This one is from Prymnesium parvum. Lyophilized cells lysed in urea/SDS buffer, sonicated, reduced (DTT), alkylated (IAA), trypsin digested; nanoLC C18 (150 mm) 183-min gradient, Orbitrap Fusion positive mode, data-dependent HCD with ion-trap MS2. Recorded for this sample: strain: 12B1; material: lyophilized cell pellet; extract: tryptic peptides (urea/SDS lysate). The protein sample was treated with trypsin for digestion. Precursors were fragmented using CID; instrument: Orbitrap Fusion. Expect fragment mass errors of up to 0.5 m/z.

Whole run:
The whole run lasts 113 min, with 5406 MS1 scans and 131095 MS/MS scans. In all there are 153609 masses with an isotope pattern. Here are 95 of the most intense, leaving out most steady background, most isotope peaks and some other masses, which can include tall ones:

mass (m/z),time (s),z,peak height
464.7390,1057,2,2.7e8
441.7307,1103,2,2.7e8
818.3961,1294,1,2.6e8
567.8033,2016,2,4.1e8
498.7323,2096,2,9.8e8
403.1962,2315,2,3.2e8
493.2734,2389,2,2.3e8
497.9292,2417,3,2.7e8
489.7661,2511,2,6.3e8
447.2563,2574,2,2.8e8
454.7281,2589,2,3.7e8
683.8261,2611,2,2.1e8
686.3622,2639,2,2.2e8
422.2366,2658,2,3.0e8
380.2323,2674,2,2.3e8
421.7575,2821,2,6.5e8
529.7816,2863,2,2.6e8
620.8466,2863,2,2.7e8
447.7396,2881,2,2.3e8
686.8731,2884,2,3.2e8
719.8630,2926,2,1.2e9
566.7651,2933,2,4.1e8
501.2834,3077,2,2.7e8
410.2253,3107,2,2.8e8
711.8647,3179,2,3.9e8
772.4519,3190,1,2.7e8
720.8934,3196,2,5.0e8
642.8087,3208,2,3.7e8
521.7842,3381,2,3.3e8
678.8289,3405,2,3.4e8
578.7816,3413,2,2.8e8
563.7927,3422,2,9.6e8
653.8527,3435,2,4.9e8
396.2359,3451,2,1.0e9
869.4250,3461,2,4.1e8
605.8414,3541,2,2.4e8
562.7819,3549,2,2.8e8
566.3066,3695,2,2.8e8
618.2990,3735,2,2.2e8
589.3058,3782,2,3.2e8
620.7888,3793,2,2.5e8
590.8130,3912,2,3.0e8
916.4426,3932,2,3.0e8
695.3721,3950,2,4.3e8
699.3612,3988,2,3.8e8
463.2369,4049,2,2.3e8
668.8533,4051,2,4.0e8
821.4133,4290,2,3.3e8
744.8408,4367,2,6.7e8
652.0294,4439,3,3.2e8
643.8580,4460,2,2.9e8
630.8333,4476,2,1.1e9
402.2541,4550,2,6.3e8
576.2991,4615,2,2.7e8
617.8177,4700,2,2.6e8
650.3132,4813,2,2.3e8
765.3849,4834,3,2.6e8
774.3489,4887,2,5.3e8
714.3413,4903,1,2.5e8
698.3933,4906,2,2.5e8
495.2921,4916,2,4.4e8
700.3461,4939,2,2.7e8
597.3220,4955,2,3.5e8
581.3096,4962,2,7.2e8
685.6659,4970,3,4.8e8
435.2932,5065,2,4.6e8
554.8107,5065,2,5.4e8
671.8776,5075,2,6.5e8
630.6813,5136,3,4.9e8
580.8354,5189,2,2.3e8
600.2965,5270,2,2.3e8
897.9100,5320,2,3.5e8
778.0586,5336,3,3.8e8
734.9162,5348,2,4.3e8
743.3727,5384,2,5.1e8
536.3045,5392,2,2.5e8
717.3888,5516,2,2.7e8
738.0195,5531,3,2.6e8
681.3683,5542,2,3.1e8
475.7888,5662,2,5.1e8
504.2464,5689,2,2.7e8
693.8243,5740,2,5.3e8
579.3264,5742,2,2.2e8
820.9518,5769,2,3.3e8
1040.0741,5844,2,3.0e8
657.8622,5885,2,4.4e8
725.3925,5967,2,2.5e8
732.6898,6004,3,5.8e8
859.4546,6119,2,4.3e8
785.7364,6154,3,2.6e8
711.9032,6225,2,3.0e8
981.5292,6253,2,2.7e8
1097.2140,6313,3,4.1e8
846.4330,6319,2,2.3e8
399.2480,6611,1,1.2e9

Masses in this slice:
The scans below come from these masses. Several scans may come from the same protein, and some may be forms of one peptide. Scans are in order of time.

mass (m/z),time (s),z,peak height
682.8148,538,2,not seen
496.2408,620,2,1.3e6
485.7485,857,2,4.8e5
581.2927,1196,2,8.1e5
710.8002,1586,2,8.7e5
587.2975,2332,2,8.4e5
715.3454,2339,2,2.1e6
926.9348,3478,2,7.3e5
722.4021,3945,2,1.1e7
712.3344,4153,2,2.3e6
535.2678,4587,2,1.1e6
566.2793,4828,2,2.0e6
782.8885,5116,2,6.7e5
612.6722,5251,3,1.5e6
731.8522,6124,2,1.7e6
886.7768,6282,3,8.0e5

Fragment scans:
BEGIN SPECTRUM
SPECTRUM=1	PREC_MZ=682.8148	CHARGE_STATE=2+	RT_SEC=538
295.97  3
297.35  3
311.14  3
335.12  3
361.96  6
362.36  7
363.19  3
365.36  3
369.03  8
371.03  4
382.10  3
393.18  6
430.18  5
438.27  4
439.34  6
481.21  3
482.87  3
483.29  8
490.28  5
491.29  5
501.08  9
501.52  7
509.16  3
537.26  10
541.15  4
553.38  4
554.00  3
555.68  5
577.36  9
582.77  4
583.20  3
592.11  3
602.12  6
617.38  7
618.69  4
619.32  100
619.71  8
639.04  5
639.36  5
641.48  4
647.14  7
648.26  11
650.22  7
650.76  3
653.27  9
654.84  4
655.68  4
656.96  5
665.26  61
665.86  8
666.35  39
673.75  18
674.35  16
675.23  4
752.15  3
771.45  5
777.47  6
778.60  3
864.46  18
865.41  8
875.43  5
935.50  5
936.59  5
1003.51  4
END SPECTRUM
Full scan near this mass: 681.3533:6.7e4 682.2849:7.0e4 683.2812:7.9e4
Proposed peptides:
  AEQTASEASGASQK | 99%
Explained peaks: 362.36 = y(3)+ | 490.28 = y(5)+ | 577.36 = y(6)+ | 648.26 = y(7)+ | 777.47 = y(8)+ | 864.46 = y(9)+ | 935.50 = y(10)+ | 430.18 = b(4)+ | 501.08 = b(5)+ | 875.43 = b(9)+ | 1003.51 = b(11)+ | 311.14 = b(3)-H2O+ | 483.29 = b(5)-H2O+ | 771.45 = b(8)-NH3+ | 673.75 = p-H2O++ | 778.60 = y(8)+ isotope | 865.41 = y(9)+ isotope

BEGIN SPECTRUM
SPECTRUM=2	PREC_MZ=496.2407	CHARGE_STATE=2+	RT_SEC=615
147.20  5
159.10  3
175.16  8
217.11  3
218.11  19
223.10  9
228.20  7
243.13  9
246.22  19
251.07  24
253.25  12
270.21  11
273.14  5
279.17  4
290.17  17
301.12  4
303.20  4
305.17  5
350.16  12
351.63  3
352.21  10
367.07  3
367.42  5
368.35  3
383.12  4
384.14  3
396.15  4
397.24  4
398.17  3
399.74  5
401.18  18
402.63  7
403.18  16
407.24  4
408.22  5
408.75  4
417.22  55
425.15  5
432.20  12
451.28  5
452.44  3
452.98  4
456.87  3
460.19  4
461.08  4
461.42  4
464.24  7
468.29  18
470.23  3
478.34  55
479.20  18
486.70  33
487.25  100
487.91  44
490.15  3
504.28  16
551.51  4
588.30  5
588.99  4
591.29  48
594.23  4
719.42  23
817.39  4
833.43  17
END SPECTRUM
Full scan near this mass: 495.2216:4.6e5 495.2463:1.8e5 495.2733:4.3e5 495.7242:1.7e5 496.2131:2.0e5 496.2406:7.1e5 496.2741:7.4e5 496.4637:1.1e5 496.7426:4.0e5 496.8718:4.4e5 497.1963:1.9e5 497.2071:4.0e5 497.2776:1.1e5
Proposed peptides:
  SANQSTIDR | 99%
Explained peaks: 175.16 = y(1)+ | 290.17 = y(2)+ | 403.18 = y(3)+ | 504.28 = y(4)+ | 591.29 = y(5)+ | 719.42 = y(6)+ | 833.43 = y(7)+ | 417.22 = y(7)++ | 159.10 = b(2)+ | 401.18 = b(4)+ | 817.39 = b(8)+ | 383.12 = b(4)-H2O+ | 470.23 = b(5)-H2O+ | 460.19 = a(5)+ | 487.25 = p-H2O++

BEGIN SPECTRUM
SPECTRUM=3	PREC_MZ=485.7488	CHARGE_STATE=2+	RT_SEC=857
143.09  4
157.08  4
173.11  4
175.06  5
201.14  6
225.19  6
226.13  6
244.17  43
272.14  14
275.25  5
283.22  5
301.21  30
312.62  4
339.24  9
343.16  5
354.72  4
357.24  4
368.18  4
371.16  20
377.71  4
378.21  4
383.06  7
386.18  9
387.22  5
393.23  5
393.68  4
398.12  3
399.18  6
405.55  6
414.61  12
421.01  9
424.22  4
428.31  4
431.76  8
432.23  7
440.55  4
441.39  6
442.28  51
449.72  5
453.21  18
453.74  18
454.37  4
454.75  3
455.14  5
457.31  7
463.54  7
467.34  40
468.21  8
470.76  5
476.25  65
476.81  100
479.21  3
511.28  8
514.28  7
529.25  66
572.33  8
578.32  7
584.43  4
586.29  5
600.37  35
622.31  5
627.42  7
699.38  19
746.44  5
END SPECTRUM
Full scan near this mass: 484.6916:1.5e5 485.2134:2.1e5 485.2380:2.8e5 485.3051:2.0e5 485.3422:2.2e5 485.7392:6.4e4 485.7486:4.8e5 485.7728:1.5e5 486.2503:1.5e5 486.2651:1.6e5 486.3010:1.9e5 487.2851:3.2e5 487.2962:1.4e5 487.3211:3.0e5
Proposed peptides:
  AAEVAPEQR | 99%
Explained peaks: 175.06 = y(1)+ | 432.23 = y(3)+ | 529.25 = y(4)+ | 600.37 = y(5)+ | 699.38 = y(6)+ | 414.61 = y(7)++ | 143.09 = b(2)+ | 272.14 = b(3)+ | 371.16 = b(4)+ | 442.28 = b(5)+ | 157.08 = y(1)-H2O+ | 424.22 = b(5)-H2O+ | 244.17 = a(3)+ | 343.16 = a(4)+ | 511.28 = y(4)-H2O+ or a(6)+ | 476.81 = p-H2O++

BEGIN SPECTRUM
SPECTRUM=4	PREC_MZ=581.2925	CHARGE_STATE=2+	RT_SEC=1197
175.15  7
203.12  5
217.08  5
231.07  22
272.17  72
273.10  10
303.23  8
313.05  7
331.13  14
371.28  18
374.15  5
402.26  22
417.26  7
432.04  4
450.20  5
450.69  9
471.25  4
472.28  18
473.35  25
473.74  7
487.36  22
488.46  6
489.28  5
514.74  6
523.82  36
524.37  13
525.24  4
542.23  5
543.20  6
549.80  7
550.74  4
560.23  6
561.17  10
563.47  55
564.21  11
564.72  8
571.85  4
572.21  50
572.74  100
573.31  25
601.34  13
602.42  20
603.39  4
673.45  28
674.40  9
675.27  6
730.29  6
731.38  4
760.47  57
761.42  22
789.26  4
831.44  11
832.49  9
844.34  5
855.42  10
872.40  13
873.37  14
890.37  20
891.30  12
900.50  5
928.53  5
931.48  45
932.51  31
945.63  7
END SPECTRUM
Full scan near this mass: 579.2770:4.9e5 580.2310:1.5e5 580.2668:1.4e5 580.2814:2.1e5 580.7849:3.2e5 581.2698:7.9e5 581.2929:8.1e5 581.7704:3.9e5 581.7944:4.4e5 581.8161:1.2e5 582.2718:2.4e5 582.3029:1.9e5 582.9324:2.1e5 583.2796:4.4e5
Proposed peptides:
  DTNASADALKR | 99%
Explained peaks: 175.15 = y(1)+ | 487.36 = y(4)+ | 602.42 = y(5)+ | 673.45 = y(6)+ | 760.47 = y(7)+ | 831.44 = y(8)+ | 945.63 = y(9)+ | 473.35 = y(9)++ | 523.82 = y(10)++ | 217.08 = b(2)+ | 331.13 = b(3)+ | 402.26 = b(4)+ | 560.23 = b(6)+ | 675.27 = b(7)+ | 928.53 = y(9)-NH3+ | 471.25 = b(5)-H2O+ | 472.28 = b(5)-NH3+ | 542.23 = b(6)-H2O+ | 543.20 = b(6)-NH3+ | 374.15 = a(4)+ | 572.74 = p-H2O++ | 488.46 = y(4)+ isotope | 603.39 = y(5)+ isotope | 674.40 = y(6)+ isotope | 761.42 = y(7)+ isotope

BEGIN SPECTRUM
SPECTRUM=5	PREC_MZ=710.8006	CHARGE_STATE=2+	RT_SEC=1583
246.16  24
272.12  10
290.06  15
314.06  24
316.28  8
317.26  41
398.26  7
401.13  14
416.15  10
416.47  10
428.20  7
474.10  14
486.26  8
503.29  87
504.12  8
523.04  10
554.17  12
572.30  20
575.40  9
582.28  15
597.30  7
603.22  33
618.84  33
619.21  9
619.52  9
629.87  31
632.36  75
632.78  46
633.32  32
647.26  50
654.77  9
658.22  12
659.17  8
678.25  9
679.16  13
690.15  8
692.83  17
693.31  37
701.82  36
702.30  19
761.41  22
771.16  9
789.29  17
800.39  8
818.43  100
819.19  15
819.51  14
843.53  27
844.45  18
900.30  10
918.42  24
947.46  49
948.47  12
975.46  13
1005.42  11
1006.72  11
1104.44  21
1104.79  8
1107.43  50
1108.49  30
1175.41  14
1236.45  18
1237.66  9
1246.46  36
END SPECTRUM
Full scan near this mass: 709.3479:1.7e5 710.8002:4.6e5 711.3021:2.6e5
Proposed peptides:
  LAEC[+57.0215]EGEEGEAAR | 99%
Explained peaks: 246.16 = y(2)+ | 317.26 = y(3)+ | 503.29 = y(5)+ | 632.36 = y(6)+ | 761.41 = y(7)+ | 818.43 = y(8)+ | 947.46 = y(9)+ | 1107.43 = y(10)+ | 554.17 = y(10)++ | 1236.45 = y(11)+ | 618.84 = y(11)++ | 314.06 = b(3)+ | 603.22 = b(5)+ | 789.29 = b(7)+ | 918.42 = b(8)+ | 975.46 = b(9)+ | 1104.44 = b(10)+ | 1175.41 = b(11)+ | 1246.46 = b(12)+ | 428.20 = y(4)-H2O+ | 486.26 = y(5)-NH3+ | 800.39 = y(8)-H2O+ | 900.30 = b(8)-H2O+ | 474.10 = b(4)+ or y(9)++ | 701.82 = p-H2O++ | 504.12 = y(5)+ isotope | 948.47 = y(9)+ isotope | 1108.49 = y(10)+ isotope

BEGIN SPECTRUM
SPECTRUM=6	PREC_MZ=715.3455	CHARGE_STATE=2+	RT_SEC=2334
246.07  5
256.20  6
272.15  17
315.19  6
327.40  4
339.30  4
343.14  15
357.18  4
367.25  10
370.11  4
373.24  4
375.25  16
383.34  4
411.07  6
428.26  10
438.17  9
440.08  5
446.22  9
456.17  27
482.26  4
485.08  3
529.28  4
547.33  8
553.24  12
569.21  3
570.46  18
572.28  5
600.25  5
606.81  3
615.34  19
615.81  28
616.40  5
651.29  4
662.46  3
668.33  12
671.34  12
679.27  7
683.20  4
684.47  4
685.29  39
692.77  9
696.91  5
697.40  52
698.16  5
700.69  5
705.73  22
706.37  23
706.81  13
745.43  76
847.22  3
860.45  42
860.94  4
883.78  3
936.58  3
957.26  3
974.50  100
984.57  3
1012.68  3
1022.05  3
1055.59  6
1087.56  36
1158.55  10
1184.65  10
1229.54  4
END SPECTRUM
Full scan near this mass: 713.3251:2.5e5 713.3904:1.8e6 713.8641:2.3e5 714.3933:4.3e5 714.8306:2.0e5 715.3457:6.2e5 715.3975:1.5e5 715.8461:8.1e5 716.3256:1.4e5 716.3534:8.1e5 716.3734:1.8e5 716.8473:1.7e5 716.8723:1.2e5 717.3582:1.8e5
Proposed peptides:
  AEAALNDPTTAEAR | 99%
Explained peaks: 246.07 = y(2)+ | 375.25 = y(3)+ | 446.22 = y(4)+ | 547.33 = y(5)+ | 745.43 = y(7)+ | 373.24 = y(7)++ | 860.45 = y(8)+ | 974.50 = y(9)+ | 1087.56 = y(10)+ | 1158.55 = y(11)+ | 1229.54 = y(12)+ | 615.81 = y(12)++ | 272.15 = b(3)+ | 343.14 = b(4)+ | 456.17 = b(5)+ | 570.46 = b(6)+ | 685.29 = b(7)+ | 984.57 = b(10)+ | 1055.59 = b(11)+ | 1184.65 = b(12)+ | 357.18 = y(3)-H2O+ | 529.28 = y(5)-H2O+ | 438.17 = b(5)-H2O+ | 553.24 = b(6)-NH3+ | 668.33 = b(7)-NH3+ | 315.19 = a(4)+ | 428.26 = a(5)+ or y(4)-H2O+ | 706.37 = p-H2O++

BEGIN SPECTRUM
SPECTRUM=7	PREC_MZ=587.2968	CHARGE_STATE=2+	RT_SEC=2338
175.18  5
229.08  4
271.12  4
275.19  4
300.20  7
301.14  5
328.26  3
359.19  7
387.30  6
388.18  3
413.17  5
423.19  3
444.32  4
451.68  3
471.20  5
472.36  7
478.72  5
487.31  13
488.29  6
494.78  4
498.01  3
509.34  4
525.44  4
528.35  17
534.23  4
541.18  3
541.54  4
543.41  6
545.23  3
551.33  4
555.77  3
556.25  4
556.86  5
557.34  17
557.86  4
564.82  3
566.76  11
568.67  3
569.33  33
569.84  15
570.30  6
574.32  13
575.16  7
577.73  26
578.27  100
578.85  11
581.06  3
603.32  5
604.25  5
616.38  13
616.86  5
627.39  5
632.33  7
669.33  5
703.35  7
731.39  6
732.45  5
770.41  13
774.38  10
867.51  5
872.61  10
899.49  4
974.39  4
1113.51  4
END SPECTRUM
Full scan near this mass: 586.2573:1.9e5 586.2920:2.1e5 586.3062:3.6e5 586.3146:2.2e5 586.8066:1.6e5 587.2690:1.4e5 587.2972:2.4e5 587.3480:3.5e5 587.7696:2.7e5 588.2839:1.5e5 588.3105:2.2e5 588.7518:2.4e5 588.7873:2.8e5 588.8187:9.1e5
Proposed peptides:
  SLAQAEPMAAGK | 99%
Explained peaks: 275.19 = y(3)+ | 574.32 = y(6)+ | 703.35 = y(7)+ | 774.38 = y(8)+ | 487.31 = y(10)++ | 471.20 = b(5)+ | 899.49 = b(9)+ | 328.26 = y(4)-H2O+ | 557.34 = y(6)-NH3+ | 578.27 = p-H2O++

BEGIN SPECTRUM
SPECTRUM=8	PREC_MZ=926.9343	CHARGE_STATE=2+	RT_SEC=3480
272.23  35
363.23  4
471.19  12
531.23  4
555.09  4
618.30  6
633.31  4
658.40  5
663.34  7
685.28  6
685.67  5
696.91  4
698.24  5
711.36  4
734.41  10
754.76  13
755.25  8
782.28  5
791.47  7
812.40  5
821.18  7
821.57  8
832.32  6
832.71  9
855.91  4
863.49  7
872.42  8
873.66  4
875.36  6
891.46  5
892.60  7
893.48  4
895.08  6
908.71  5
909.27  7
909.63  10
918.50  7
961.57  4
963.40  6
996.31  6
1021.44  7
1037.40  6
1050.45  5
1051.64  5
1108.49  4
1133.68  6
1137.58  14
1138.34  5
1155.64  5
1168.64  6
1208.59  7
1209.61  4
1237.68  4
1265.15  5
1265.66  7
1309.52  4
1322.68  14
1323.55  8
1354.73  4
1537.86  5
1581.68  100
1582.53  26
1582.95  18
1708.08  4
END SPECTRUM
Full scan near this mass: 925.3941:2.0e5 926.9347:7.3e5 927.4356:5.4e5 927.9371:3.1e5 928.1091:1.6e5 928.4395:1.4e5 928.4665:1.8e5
Proposed peptides:
  MSAAGLGGASSAASASAAATDK | 99%
Explained peaks: 363.23 = y(3)+ | 663.34 = y(7)+ | 734.41 = y(8)+ | 821.57 = y(9)+ | 892.60 = y(10)+ | 1050.45 = y(12)+ | 1137.58 = y(13)+ | 1208.59 = y(14)+ | 1265.66 = y(15)+ | 633.31 = y(15)++ | 1322.68 = y(16)+ | 531.23 = b(6)+ | 961.57 = b(12)+ | 875.36 = y(10)-NH3+ | 272.23 = b(3)-H2O+ | 872.42 = b(11)-H2O+ | 893.48 = y(10)+ isotope | 1209.61 = y(14)+ isotope | 1323.55 = y(16)+ isotope

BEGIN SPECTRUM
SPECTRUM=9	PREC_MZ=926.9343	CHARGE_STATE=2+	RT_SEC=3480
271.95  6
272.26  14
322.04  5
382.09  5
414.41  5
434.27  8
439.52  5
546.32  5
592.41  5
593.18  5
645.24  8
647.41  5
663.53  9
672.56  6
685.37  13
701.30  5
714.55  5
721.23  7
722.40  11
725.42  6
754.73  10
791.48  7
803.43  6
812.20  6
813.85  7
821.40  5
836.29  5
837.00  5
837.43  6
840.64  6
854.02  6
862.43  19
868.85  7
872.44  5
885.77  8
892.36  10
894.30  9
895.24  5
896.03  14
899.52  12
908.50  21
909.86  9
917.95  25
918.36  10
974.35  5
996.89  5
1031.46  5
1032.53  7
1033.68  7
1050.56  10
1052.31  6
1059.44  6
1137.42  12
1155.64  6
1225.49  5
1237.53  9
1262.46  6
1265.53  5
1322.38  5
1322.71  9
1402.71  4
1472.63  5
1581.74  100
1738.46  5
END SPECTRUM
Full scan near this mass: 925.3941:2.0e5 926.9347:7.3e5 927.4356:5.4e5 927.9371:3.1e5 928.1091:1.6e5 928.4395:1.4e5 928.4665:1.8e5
The same precursor as scan 8 and at about the same time. Shared peaks include scan 8's y(7)+, y(9)+, y(10)+, y(12)+, y(13)+, y(15)+ and y(16)+.
Proposed peptides:
  MSAAGLGGASSAASASAAATDK | 90%
Explained peaks: 434.27 = y(4)+ | 663.53 = y(7)+ | 821.40 = y(9)+ | 892.36 = y(10)+ | 1050.56 = y(12)+ | 1137.42 = y(13)+ | 1265.53 = y(15)+ | 1322.71 = y(16)+ | 645.24 = b(8)+ | 272.26 = b(3)-H2O+ | 872.44 = b(11)-H2O+ | 1472.63 = b(19)-H2O+ | 862.43 = a(11)+ | 917.95 = p-H2O++

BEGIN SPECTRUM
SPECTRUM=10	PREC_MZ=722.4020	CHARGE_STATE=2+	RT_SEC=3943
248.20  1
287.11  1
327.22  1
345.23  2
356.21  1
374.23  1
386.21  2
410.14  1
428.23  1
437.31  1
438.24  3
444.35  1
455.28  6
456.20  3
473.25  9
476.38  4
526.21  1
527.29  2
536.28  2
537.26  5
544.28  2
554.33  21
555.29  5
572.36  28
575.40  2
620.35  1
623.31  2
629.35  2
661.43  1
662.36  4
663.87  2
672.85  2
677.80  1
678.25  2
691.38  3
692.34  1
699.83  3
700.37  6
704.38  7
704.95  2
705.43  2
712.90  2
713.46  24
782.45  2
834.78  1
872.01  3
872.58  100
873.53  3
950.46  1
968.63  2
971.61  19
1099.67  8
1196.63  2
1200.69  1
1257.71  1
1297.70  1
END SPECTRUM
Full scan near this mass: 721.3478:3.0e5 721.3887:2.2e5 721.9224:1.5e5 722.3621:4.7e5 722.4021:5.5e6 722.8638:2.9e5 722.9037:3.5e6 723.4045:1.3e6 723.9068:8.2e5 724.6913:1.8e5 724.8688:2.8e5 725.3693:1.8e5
Proposed peptides:
  VSGTQVPISVEVTK | 99%
Explained peaks: 248.20 = y(2)+ | 476.38 = y(4)+ | 575.40 = y(5)+ | 662.36 = y(6)+ | 872.58 = y(8)+ | 971.61 = y(9)+ | 1099.67 = y(10)+ | 629.35 = y(12)++ | 473.25 = b(5)+ | 572.36 = b(6)+ | 782.45 = b(8)+ | 968.63 = b(10)+ | 1196.63 = b(12)+ | 1297.70 = b(13)+ | 455.28 = b(5)-H2O+ | 554.33 = b(6)-H2O+ | 544.28 = a(6)+ | 713.46 = p-H2O++ | 873.53 = y(8)+ isotope

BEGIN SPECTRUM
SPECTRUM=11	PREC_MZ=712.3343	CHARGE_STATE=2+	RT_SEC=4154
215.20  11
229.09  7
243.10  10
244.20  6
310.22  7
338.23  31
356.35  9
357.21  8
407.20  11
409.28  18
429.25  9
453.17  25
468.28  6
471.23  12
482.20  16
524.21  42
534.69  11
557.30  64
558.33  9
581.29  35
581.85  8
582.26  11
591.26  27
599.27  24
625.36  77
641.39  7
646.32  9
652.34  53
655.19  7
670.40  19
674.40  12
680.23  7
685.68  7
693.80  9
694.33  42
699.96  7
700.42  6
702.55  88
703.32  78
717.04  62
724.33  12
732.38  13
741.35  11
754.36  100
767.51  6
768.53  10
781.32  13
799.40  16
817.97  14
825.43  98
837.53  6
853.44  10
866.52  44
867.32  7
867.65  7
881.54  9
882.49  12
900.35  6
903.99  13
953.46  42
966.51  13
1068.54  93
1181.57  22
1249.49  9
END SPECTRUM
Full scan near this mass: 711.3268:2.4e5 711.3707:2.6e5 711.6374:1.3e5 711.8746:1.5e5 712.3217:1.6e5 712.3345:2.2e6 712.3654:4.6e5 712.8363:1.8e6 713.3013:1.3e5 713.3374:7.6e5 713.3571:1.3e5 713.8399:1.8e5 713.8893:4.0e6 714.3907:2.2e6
Proposed peptides:
  ELLDQAETDAYR | 99%
Explained peaks: 338.23 = y(2)+ | 409.28 = y(3)+ | 524.21 = y(4)+ | 625.36 = y(5)+ | 754.36 = y(6)+ | 825.43 = y(7)+ | 953.46 = y(8)+ | 1068.54 = y(9)+ | 534.69 = y(9)++ | 1181.57 = y(10)+ | 591.26 = y(10)++ | 243.10 = b(2)+ | 356.35 = b(3)+ | 471.23 = b(4)+ | 599.27 = b(5)+ | 670.40 = b(6)+ | 799.40 = b(7)+ | 900.35 = b(8)+ | 1249.49 = b(11)+ | 468.28 = y(8)-H2O++ | 453.17 = b(4)-H2O+ | 581.29 = b(5)-H2O+ | 652.34 = b(6)-H2O+ | 781.32 = b(7)-H2O+ | 882.49 = b(8)-H2O+ | 215.20 = a(2)+

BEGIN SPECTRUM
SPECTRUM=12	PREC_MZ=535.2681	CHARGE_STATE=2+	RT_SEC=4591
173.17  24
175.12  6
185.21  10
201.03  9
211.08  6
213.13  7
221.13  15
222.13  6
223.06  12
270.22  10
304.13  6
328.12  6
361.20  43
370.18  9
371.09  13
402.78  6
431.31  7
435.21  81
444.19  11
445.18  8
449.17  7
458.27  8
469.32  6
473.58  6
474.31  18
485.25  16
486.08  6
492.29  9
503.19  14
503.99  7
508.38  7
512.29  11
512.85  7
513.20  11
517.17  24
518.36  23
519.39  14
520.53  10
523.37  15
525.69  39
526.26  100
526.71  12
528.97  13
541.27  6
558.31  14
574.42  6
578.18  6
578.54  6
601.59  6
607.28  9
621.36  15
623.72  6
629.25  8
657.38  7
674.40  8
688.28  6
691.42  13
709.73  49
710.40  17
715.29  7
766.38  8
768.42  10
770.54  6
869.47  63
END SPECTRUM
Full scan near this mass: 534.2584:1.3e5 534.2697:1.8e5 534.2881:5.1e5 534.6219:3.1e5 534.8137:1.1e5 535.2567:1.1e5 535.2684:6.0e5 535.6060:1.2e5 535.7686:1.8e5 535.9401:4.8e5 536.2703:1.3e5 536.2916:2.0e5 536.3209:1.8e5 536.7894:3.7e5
Proposed peptides:
  SITM[+15.9949]FLGER | 99%
Explained peaks: 175.12 = y(1)+ | 304.13 = y(2)+ | 361.20 = y(3)+ | 474.31 = y(4)+ | 621.36 = y(5)+ | 768.42 = y(6)+ | 869.47 = y(7)+ | 435.21 = y(7)++ | 201.03 = b(2)+ | 449.17 = b(4)+ | 766.38 = b(7)+ | 431.31 = b(4)-H2O+ | 691.42 = b(6)-H2O+ | 173.17 = a(2)+ | 526.26 = p-H2O++

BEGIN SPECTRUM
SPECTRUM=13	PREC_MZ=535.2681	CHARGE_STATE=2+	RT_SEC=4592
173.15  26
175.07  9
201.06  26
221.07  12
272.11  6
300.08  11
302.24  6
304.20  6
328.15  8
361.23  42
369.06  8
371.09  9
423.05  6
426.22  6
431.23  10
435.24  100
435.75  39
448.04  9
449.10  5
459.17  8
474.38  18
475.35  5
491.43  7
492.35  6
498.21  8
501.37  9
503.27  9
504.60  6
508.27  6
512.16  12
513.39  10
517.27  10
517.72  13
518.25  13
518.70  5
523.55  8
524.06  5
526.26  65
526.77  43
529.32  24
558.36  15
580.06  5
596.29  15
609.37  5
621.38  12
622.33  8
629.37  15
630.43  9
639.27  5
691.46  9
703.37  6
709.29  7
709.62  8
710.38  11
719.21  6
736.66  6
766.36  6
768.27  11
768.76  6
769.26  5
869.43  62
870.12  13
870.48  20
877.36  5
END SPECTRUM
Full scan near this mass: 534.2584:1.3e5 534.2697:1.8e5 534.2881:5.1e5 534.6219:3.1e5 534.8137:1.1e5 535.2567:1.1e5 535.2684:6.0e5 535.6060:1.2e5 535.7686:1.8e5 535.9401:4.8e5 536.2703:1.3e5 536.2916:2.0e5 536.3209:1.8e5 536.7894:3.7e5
The same precursor as scan 12 and at about the same time. Shared peaks include that scan's y(1)+, y(2)+, y(3)+, y(4)+, y(5)+, y(6)+, y(7)+ and y(7)++.
Proposed peptides:
  SITM[+15.9949]FLGER | 99%
Explained peaks: 175.07 = y(1)+ | 304.20 = y(2)+ | 361.23 = y(3)+ | 474.38 = y(4)+ | 621.38 = y(5)+ | 768.27 = y(6)+ | 869.43 = y(7)+ | 435.24 = y(7)++ | 201.06 = b(2)+ | 302.24 = b(3)+ | 596.29 = b(5)+ | 709.29 = b(6)+ | 766.36 = b(7)+ | 431.23 = b(4)-H2O+ | 691.46 = b(6)-H2O+ | 877.36 = b(8)-H2O+ | 173.15 = a(2)+ | 526.26 = p-H2O++ | 475.35 = y(4)+ isotope

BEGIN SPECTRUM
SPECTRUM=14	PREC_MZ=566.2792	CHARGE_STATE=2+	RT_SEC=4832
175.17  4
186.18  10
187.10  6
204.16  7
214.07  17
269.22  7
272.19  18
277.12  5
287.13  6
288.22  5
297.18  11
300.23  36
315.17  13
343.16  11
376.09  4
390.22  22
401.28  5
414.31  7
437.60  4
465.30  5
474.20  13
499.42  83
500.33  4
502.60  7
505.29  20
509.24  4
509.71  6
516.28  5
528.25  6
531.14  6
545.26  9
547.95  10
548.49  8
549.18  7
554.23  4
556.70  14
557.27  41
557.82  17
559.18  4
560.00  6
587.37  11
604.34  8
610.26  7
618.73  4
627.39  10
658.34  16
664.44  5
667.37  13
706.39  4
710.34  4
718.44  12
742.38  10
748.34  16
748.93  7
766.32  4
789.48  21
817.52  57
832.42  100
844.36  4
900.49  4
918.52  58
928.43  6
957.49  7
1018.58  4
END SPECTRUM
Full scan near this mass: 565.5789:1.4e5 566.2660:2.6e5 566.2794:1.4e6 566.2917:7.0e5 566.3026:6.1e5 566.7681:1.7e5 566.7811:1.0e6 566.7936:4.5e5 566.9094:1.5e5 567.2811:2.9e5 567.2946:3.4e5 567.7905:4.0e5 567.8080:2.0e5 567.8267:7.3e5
Proposed peptides:
  LWNNVDWGK | 99%
Explained peaks: 204.16 = y(2)+ | 390.22 = y(3)+ | 505.29 = y(4)+ | 604.34 = y(5)+ | 718.44 = y(6)+ | 832.42 = y(7)+ | 1018.58 = y(8)+ | 300.23 = b(2)+ | 414.31 = b(3)+ | 528.25 = b(4)+ | 627.39 = b(5)+ | 742.38 = b(6)+ | 928.43 = b(7)+ | 186.18 = y(2)-H2O+ | 587.37 = y(5)-NH3+ | 610.26 = b(5)-NH3+ | 272.19 = a(2)+ | 900.49 = a(7)+ | 957.49 = a(8)+ | 557.27 = p-H2O++

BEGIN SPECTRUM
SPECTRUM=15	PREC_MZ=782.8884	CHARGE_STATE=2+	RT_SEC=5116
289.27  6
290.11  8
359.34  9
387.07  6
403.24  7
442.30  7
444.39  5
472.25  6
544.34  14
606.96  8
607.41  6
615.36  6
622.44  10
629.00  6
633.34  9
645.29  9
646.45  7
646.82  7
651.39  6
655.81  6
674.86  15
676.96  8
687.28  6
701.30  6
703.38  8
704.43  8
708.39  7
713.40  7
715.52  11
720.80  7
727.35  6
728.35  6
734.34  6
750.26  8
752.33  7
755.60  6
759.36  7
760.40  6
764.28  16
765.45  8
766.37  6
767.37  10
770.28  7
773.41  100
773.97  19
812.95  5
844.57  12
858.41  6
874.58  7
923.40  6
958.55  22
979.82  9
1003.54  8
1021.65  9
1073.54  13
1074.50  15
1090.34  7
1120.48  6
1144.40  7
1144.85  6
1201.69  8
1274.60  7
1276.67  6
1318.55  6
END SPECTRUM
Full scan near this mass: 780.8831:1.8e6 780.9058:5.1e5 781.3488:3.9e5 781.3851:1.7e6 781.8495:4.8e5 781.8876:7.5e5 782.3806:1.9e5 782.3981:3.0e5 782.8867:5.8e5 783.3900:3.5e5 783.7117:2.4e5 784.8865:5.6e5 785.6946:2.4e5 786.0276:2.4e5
Proposed peptides:
  TDFGWNAQTAALAAK | 99%
Explained peaks: 289.27 = y(3)+ | 544.34 = y(6)+ | 645.29 = y(7)+ | 773.41 = y(8)+ | 844.57 = y(9)+ | 958.55 = y(10)+ | 1201.69 = y(12)+ | 674.86 = y(13)++ | 607.41 = b(5)+ | 1021.65 = b(9)+ | 1276.67 = b(12)+ | 403.24 = b(4)-H2O+ | 703.38 = b(6)-H2O+ | 704.43 = b(6)-NH3+ | 1003.54 = b(9)-H2O+ | 1074.50 = b(10)-H2O+ | 764.28 = a(7)+ | 773.97 = p-H2O++

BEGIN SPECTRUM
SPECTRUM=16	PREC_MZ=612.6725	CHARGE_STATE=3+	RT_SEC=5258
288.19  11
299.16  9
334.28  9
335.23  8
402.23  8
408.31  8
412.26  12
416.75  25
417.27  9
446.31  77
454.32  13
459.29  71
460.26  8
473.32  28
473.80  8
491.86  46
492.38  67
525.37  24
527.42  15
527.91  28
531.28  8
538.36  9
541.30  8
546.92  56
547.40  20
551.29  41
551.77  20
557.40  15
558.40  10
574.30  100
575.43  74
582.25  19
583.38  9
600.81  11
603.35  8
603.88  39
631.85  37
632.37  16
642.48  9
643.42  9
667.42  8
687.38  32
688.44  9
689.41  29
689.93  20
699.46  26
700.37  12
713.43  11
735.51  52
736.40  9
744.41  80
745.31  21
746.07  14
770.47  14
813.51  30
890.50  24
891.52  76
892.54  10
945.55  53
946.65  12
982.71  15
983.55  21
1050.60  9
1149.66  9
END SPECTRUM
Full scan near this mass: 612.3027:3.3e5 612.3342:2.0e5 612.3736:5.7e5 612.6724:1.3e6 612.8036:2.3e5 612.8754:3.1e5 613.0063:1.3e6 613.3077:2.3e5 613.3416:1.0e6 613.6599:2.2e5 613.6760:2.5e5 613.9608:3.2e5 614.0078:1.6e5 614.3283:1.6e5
Proposed peptides:
  VIHTANVPIFGIDGNIR | 99%
Explained peaks: 288.19 = y(2)+ | 402.23 = y(3)+ | 459.29 = y(4)+ | 574.30 = y(5)+ | 687.38 = y(6)+ | 744.41 = y(7)+ | 891.52 = y(8)+ | 446.31 = y(8)++ | 551.29 = y(10)++ | 600.81 = y(11)++ | 735.51 = b(7)+ | 416.75 = b(8)++ | 945.55 = b(9)+ | 473.32 = b(9)++ | 546.92 = b(10)++ | 1149.66 = b(11)+ | 631.85 = b(12)++ | 689.41 = b(13)++ | 460.26 = y(4)+ isotope | 688.44 = y(6)+ isotope | 736.40 = b(7)+ isotope | 745.31 = y(7)+ isotope | 892.54 = y(8)+ isotope | 946.65 = b(9)+ isotope

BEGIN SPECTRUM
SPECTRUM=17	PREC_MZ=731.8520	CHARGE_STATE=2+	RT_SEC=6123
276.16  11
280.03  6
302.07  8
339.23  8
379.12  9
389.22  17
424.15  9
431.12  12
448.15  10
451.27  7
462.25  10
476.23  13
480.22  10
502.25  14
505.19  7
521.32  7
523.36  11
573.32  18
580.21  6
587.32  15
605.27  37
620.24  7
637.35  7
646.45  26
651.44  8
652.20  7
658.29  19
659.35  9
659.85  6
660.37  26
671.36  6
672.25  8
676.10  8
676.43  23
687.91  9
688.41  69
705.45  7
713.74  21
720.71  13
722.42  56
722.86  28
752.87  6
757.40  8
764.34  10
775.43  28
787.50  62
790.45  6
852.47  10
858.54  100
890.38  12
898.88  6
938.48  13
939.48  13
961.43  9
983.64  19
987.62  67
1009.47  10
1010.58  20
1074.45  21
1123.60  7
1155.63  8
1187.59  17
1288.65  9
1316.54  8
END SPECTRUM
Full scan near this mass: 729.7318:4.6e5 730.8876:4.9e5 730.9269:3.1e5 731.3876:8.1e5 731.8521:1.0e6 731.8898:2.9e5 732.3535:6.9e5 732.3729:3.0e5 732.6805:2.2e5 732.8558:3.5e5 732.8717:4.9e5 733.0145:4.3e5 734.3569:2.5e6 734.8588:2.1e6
Proposed peptides:
  SSDWEAVDALIEK | 99%
Explained peaks: 276.16 = y(2)+ | 389.22 = y(3)+ | 502.25 = y(4)+ | 573.32 = y(5)+ | 688.41 = y(6)+ | 787.50 = y(7)+ | 858.54 = y(8)+ | 987.62 = y(9)+ | 1288.65 = y(11)+ | 476.23 = b(4)+ | 605.27 = b(5)+ | 676.43 = b(6)+ | 775.43 = b(7)+ | 890.38 = b(8)+ | 961.43 = b(9)+ | 1074.45 = b(10)+ | 1187.59 = b(11)+ | 1316.54 = b(12)+ | 671.36 = y(6)-NH3+ | 1155.63 = y(10)-H2O+ | 658.29 = b(6)-H2O+ | 757.40 = b(7)-H2O+ | 448.15 = a(4)+ | 587.32 = b(5)-H2O+ or y(10)++ | 722.42 = p-H2O++ | 659.35 = b(6)-H2O+ isotope

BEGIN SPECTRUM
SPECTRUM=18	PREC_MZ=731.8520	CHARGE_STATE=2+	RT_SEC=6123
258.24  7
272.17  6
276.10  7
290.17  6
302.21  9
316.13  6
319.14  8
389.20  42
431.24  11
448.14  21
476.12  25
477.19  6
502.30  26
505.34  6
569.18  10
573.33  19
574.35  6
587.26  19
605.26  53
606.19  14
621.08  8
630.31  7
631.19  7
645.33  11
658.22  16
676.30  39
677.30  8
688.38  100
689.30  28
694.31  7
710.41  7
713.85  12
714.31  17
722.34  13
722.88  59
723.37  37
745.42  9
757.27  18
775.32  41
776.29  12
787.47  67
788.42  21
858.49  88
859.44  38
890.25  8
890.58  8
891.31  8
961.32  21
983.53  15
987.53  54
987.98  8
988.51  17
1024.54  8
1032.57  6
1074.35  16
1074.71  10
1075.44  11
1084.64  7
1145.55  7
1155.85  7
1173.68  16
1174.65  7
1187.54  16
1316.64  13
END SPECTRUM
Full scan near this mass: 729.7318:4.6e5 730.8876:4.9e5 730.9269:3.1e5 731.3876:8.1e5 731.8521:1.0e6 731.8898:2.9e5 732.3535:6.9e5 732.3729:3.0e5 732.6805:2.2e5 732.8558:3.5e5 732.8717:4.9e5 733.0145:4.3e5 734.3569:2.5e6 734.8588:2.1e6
Same precursor as scan 17 and at about the same time. Recurring here: that scan's y(2)+, y(3)+, y(4)+, y(5)+, y(6)+, y(7)+, y(8)+ and y(9)+.
Proposed peptides:
  SSDWEAVDALIEK | 99%
Explained peaks: 276.10 = y(2)+ | 389.20 = y(3)+ | 502.30 = y(4)+ | 573.33 = y(5)+ | 688.38 = y(6)+ | 787.47 = y(7)+ | 858.49 = y(8)+ | 987.53 = y(9)+ | 1173.68 = y(10)+ | 290.17 = b(3)+ | 476.12 = b(4)+ | 605.26 = b(5)+ | 676.30 = b(6)+ | 775.32 = b(7)+ | 890.25 = b(8)+ | 961.32 = b(9)+ | 1074.35 = b(10)+ | 1187.54 = b(11)+ | 1316.64 = b(12)+ | 258.24 = y(2)-H2O+ | 272.17 = b(3)-H2O+ | 658.22 = b(6)-H2O+ | 757.27 = b(7)-H2O+ | 448.14 = a(4)+ | 587.26 = b(5)-H2O+ or y(10)++ | 722.88 = p-H2O++ | 477.19 = b(4)+ isotope | 574.35 = y(5)+ isotope | 606.19 = b(5)+ isotope | 677.30 = b(6)+ isotope | 689.30 = y(6)+ isotope | 776.29 = b(7)+ isotope | 788.42 = y(7)+ isotope | 859.44 = y(8)+ isotope | 1174.65 = y(10)+ isotope

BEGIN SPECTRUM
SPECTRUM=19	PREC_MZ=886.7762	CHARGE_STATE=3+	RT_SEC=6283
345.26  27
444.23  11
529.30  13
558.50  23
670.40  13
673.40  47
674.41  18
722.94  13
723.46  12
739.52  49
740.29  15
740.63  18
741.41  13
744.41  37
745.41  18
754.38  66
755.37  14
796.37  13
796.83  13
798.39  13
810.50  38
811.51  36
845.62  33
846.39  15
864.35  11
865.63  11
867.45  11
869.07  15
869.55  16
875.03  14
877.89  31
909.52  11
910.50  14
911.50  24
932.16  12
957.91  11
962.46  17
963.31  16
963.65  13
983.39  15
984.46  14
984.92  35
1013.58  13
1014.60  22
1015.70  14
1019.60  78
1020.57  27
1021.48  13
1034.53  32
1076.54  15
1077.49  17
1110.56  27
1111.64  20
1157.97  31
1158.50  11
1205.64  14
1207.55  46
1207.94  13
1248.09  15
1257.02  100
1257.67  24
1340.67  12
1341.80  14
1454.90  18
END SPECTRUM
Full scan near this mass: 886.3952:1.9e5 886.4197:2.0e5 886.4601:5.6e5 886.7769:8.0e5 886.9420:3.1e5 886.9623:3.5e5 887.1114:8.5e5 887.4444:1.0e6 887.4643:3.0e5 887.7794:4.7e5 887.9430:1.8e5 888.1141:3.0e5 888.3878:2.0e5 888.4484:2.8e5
Proposed peptides:
  VQALQEELAQTEIEC[+57.0215]ATADGGVVVK | 99%
Explained peaks: 345.26 = y(3)+ | 444.23 = y(4)+ | 558.50 = y(6)+ | 673.40 = y(7)+ | 744.41 = y(8)+ | 845.62 = y(9)+ | 1076.54 = y(11)+ | 1205.64 = y(12)+ | 798.39 = b(7)+ | 911.50 = b(8)+ | 1110.56 = b(10)+ | 1340.67 = b(12)+ | 957.91 = b(17)++ | 1157.97 = b(22)++ | 1207.55 = b(23)++ | 1257.02 = b(24)++ | 865.63 = y(17)-H2O++ | 674.41 = y(7)+ isotope | 745.41 = y(8)+ isotope | 1111.64 = b(10)+ isotope

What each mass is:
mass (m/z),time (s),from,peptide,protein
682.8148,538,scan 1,AEQTASEASGASQK,Major facilitator superfamily (MFS) profile domain-containing protein (A0AB34K7B4)
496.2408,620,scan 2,SANQSTIDR,histidine kinase (A0AB34IPK4)
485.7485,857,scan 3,AAEVAPEQR,Auxin transport protein BIG (A0AB34IRA4)
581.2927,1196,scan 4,DTNASADALKR,Major facilitator superfamily (MFS) profile domain-containing protein (A0AB34K7B4)
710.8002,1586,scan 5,LAEC[+57.0215]EGEEGEAAR,Uncharacterized protein (A0AB34K9I5)
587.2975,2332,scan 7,SLAQAEPMAAGK,Uncharacterized protein (A0AB34K9I5)
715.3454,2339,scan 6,AEAALNDPTTAEAR,histidine kinase (A0AB34IPK4)
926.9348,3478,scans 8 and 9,MSAAGLGGASSAASASAAATDK,Auxin transport protein BIG (A0AB34IRA4)
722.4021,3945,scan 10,VSGTQVPISVEVTK,Nucleoid-associated protein (A0AB34JLF3)
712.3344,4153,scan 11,ELLDQAETDAYR,Beta-lactamase-related domain-containing protein (A0AB34ISZ5)
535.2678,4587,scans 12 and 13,SITM[+15.9949]FLGER,DUF2061 domain-containing protein (A0AB34IKT7)
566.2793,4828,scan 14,LWNNVDWGK,DUF2061 domain-containing protein (A0AB34IKT7)
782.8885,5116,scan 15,TDFGWNAQTAALAAK,Auxin transport protein BIG (A0AB34IRA4)
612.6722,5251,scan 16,VIHTANVPIFGIDGNIR,histidine kinase (A0AB34IPK4)
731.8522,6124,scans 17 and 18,SSDWEAVDALIEK,Beta-lactamase-related domain-containing protein (A0AB34ISZ5)
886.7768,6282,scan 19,VQALQEELAQTEIEC[+57.0215]ATADGGVVVK,Nucleoid-associated protein (A0AB34JLF3)

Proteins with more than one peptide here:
- Scans 1 and 4: 2 peptides of Major facilitator superfamily (MFS) profile domain-containing protein (AB1Y20_000695, A0AB34K7B4). These scans cover residues 235-248 and 317-327 of its 685 residues.
- Scans 2, 6 and 16: 3 peptides of histidine kinase (AB1Y20_010447, A0AB34IPK4). These scans cover residues 14-27, 340-356 and 927-935 of its 1080 residues.
- Scans 3, 8, 9 and 15: 3 peptides of Auxin transport protein BIG (AB1Y20_008718, A0AB34IRA4). These scans cover residues 2210-2231, 2709-2723 and 2941-2949 of its 5626 residues.
- Scans 5 and 7: 2 peptides of Uncharacterized protein (AB1Y20_000108, A0AB34K9I5). These scans cover residues 37-48 and 353-365 of its 684 residues.
- Scans 10 and 19: 2 peptides of Nucleoid-associated protein (AB1Y20_021387, A0AB34JLF3). These scans cover residues 72-110 of its 165 residues.
- Scans 11, 17 and 18: 2 peptides of Beta-lactamase-related domain-containing protein (AB1Y20_010729, A0AB34ISZ5). These scans cover residues 19-31 and 253-264 of its 402 residues.
- Scans 12, 13 and 14: 2 peptides of DUF2061 domain-containing protein (AB1Y20_013194, A0AB34IKT7). These scans cover residues 112-129 of its 205 residues.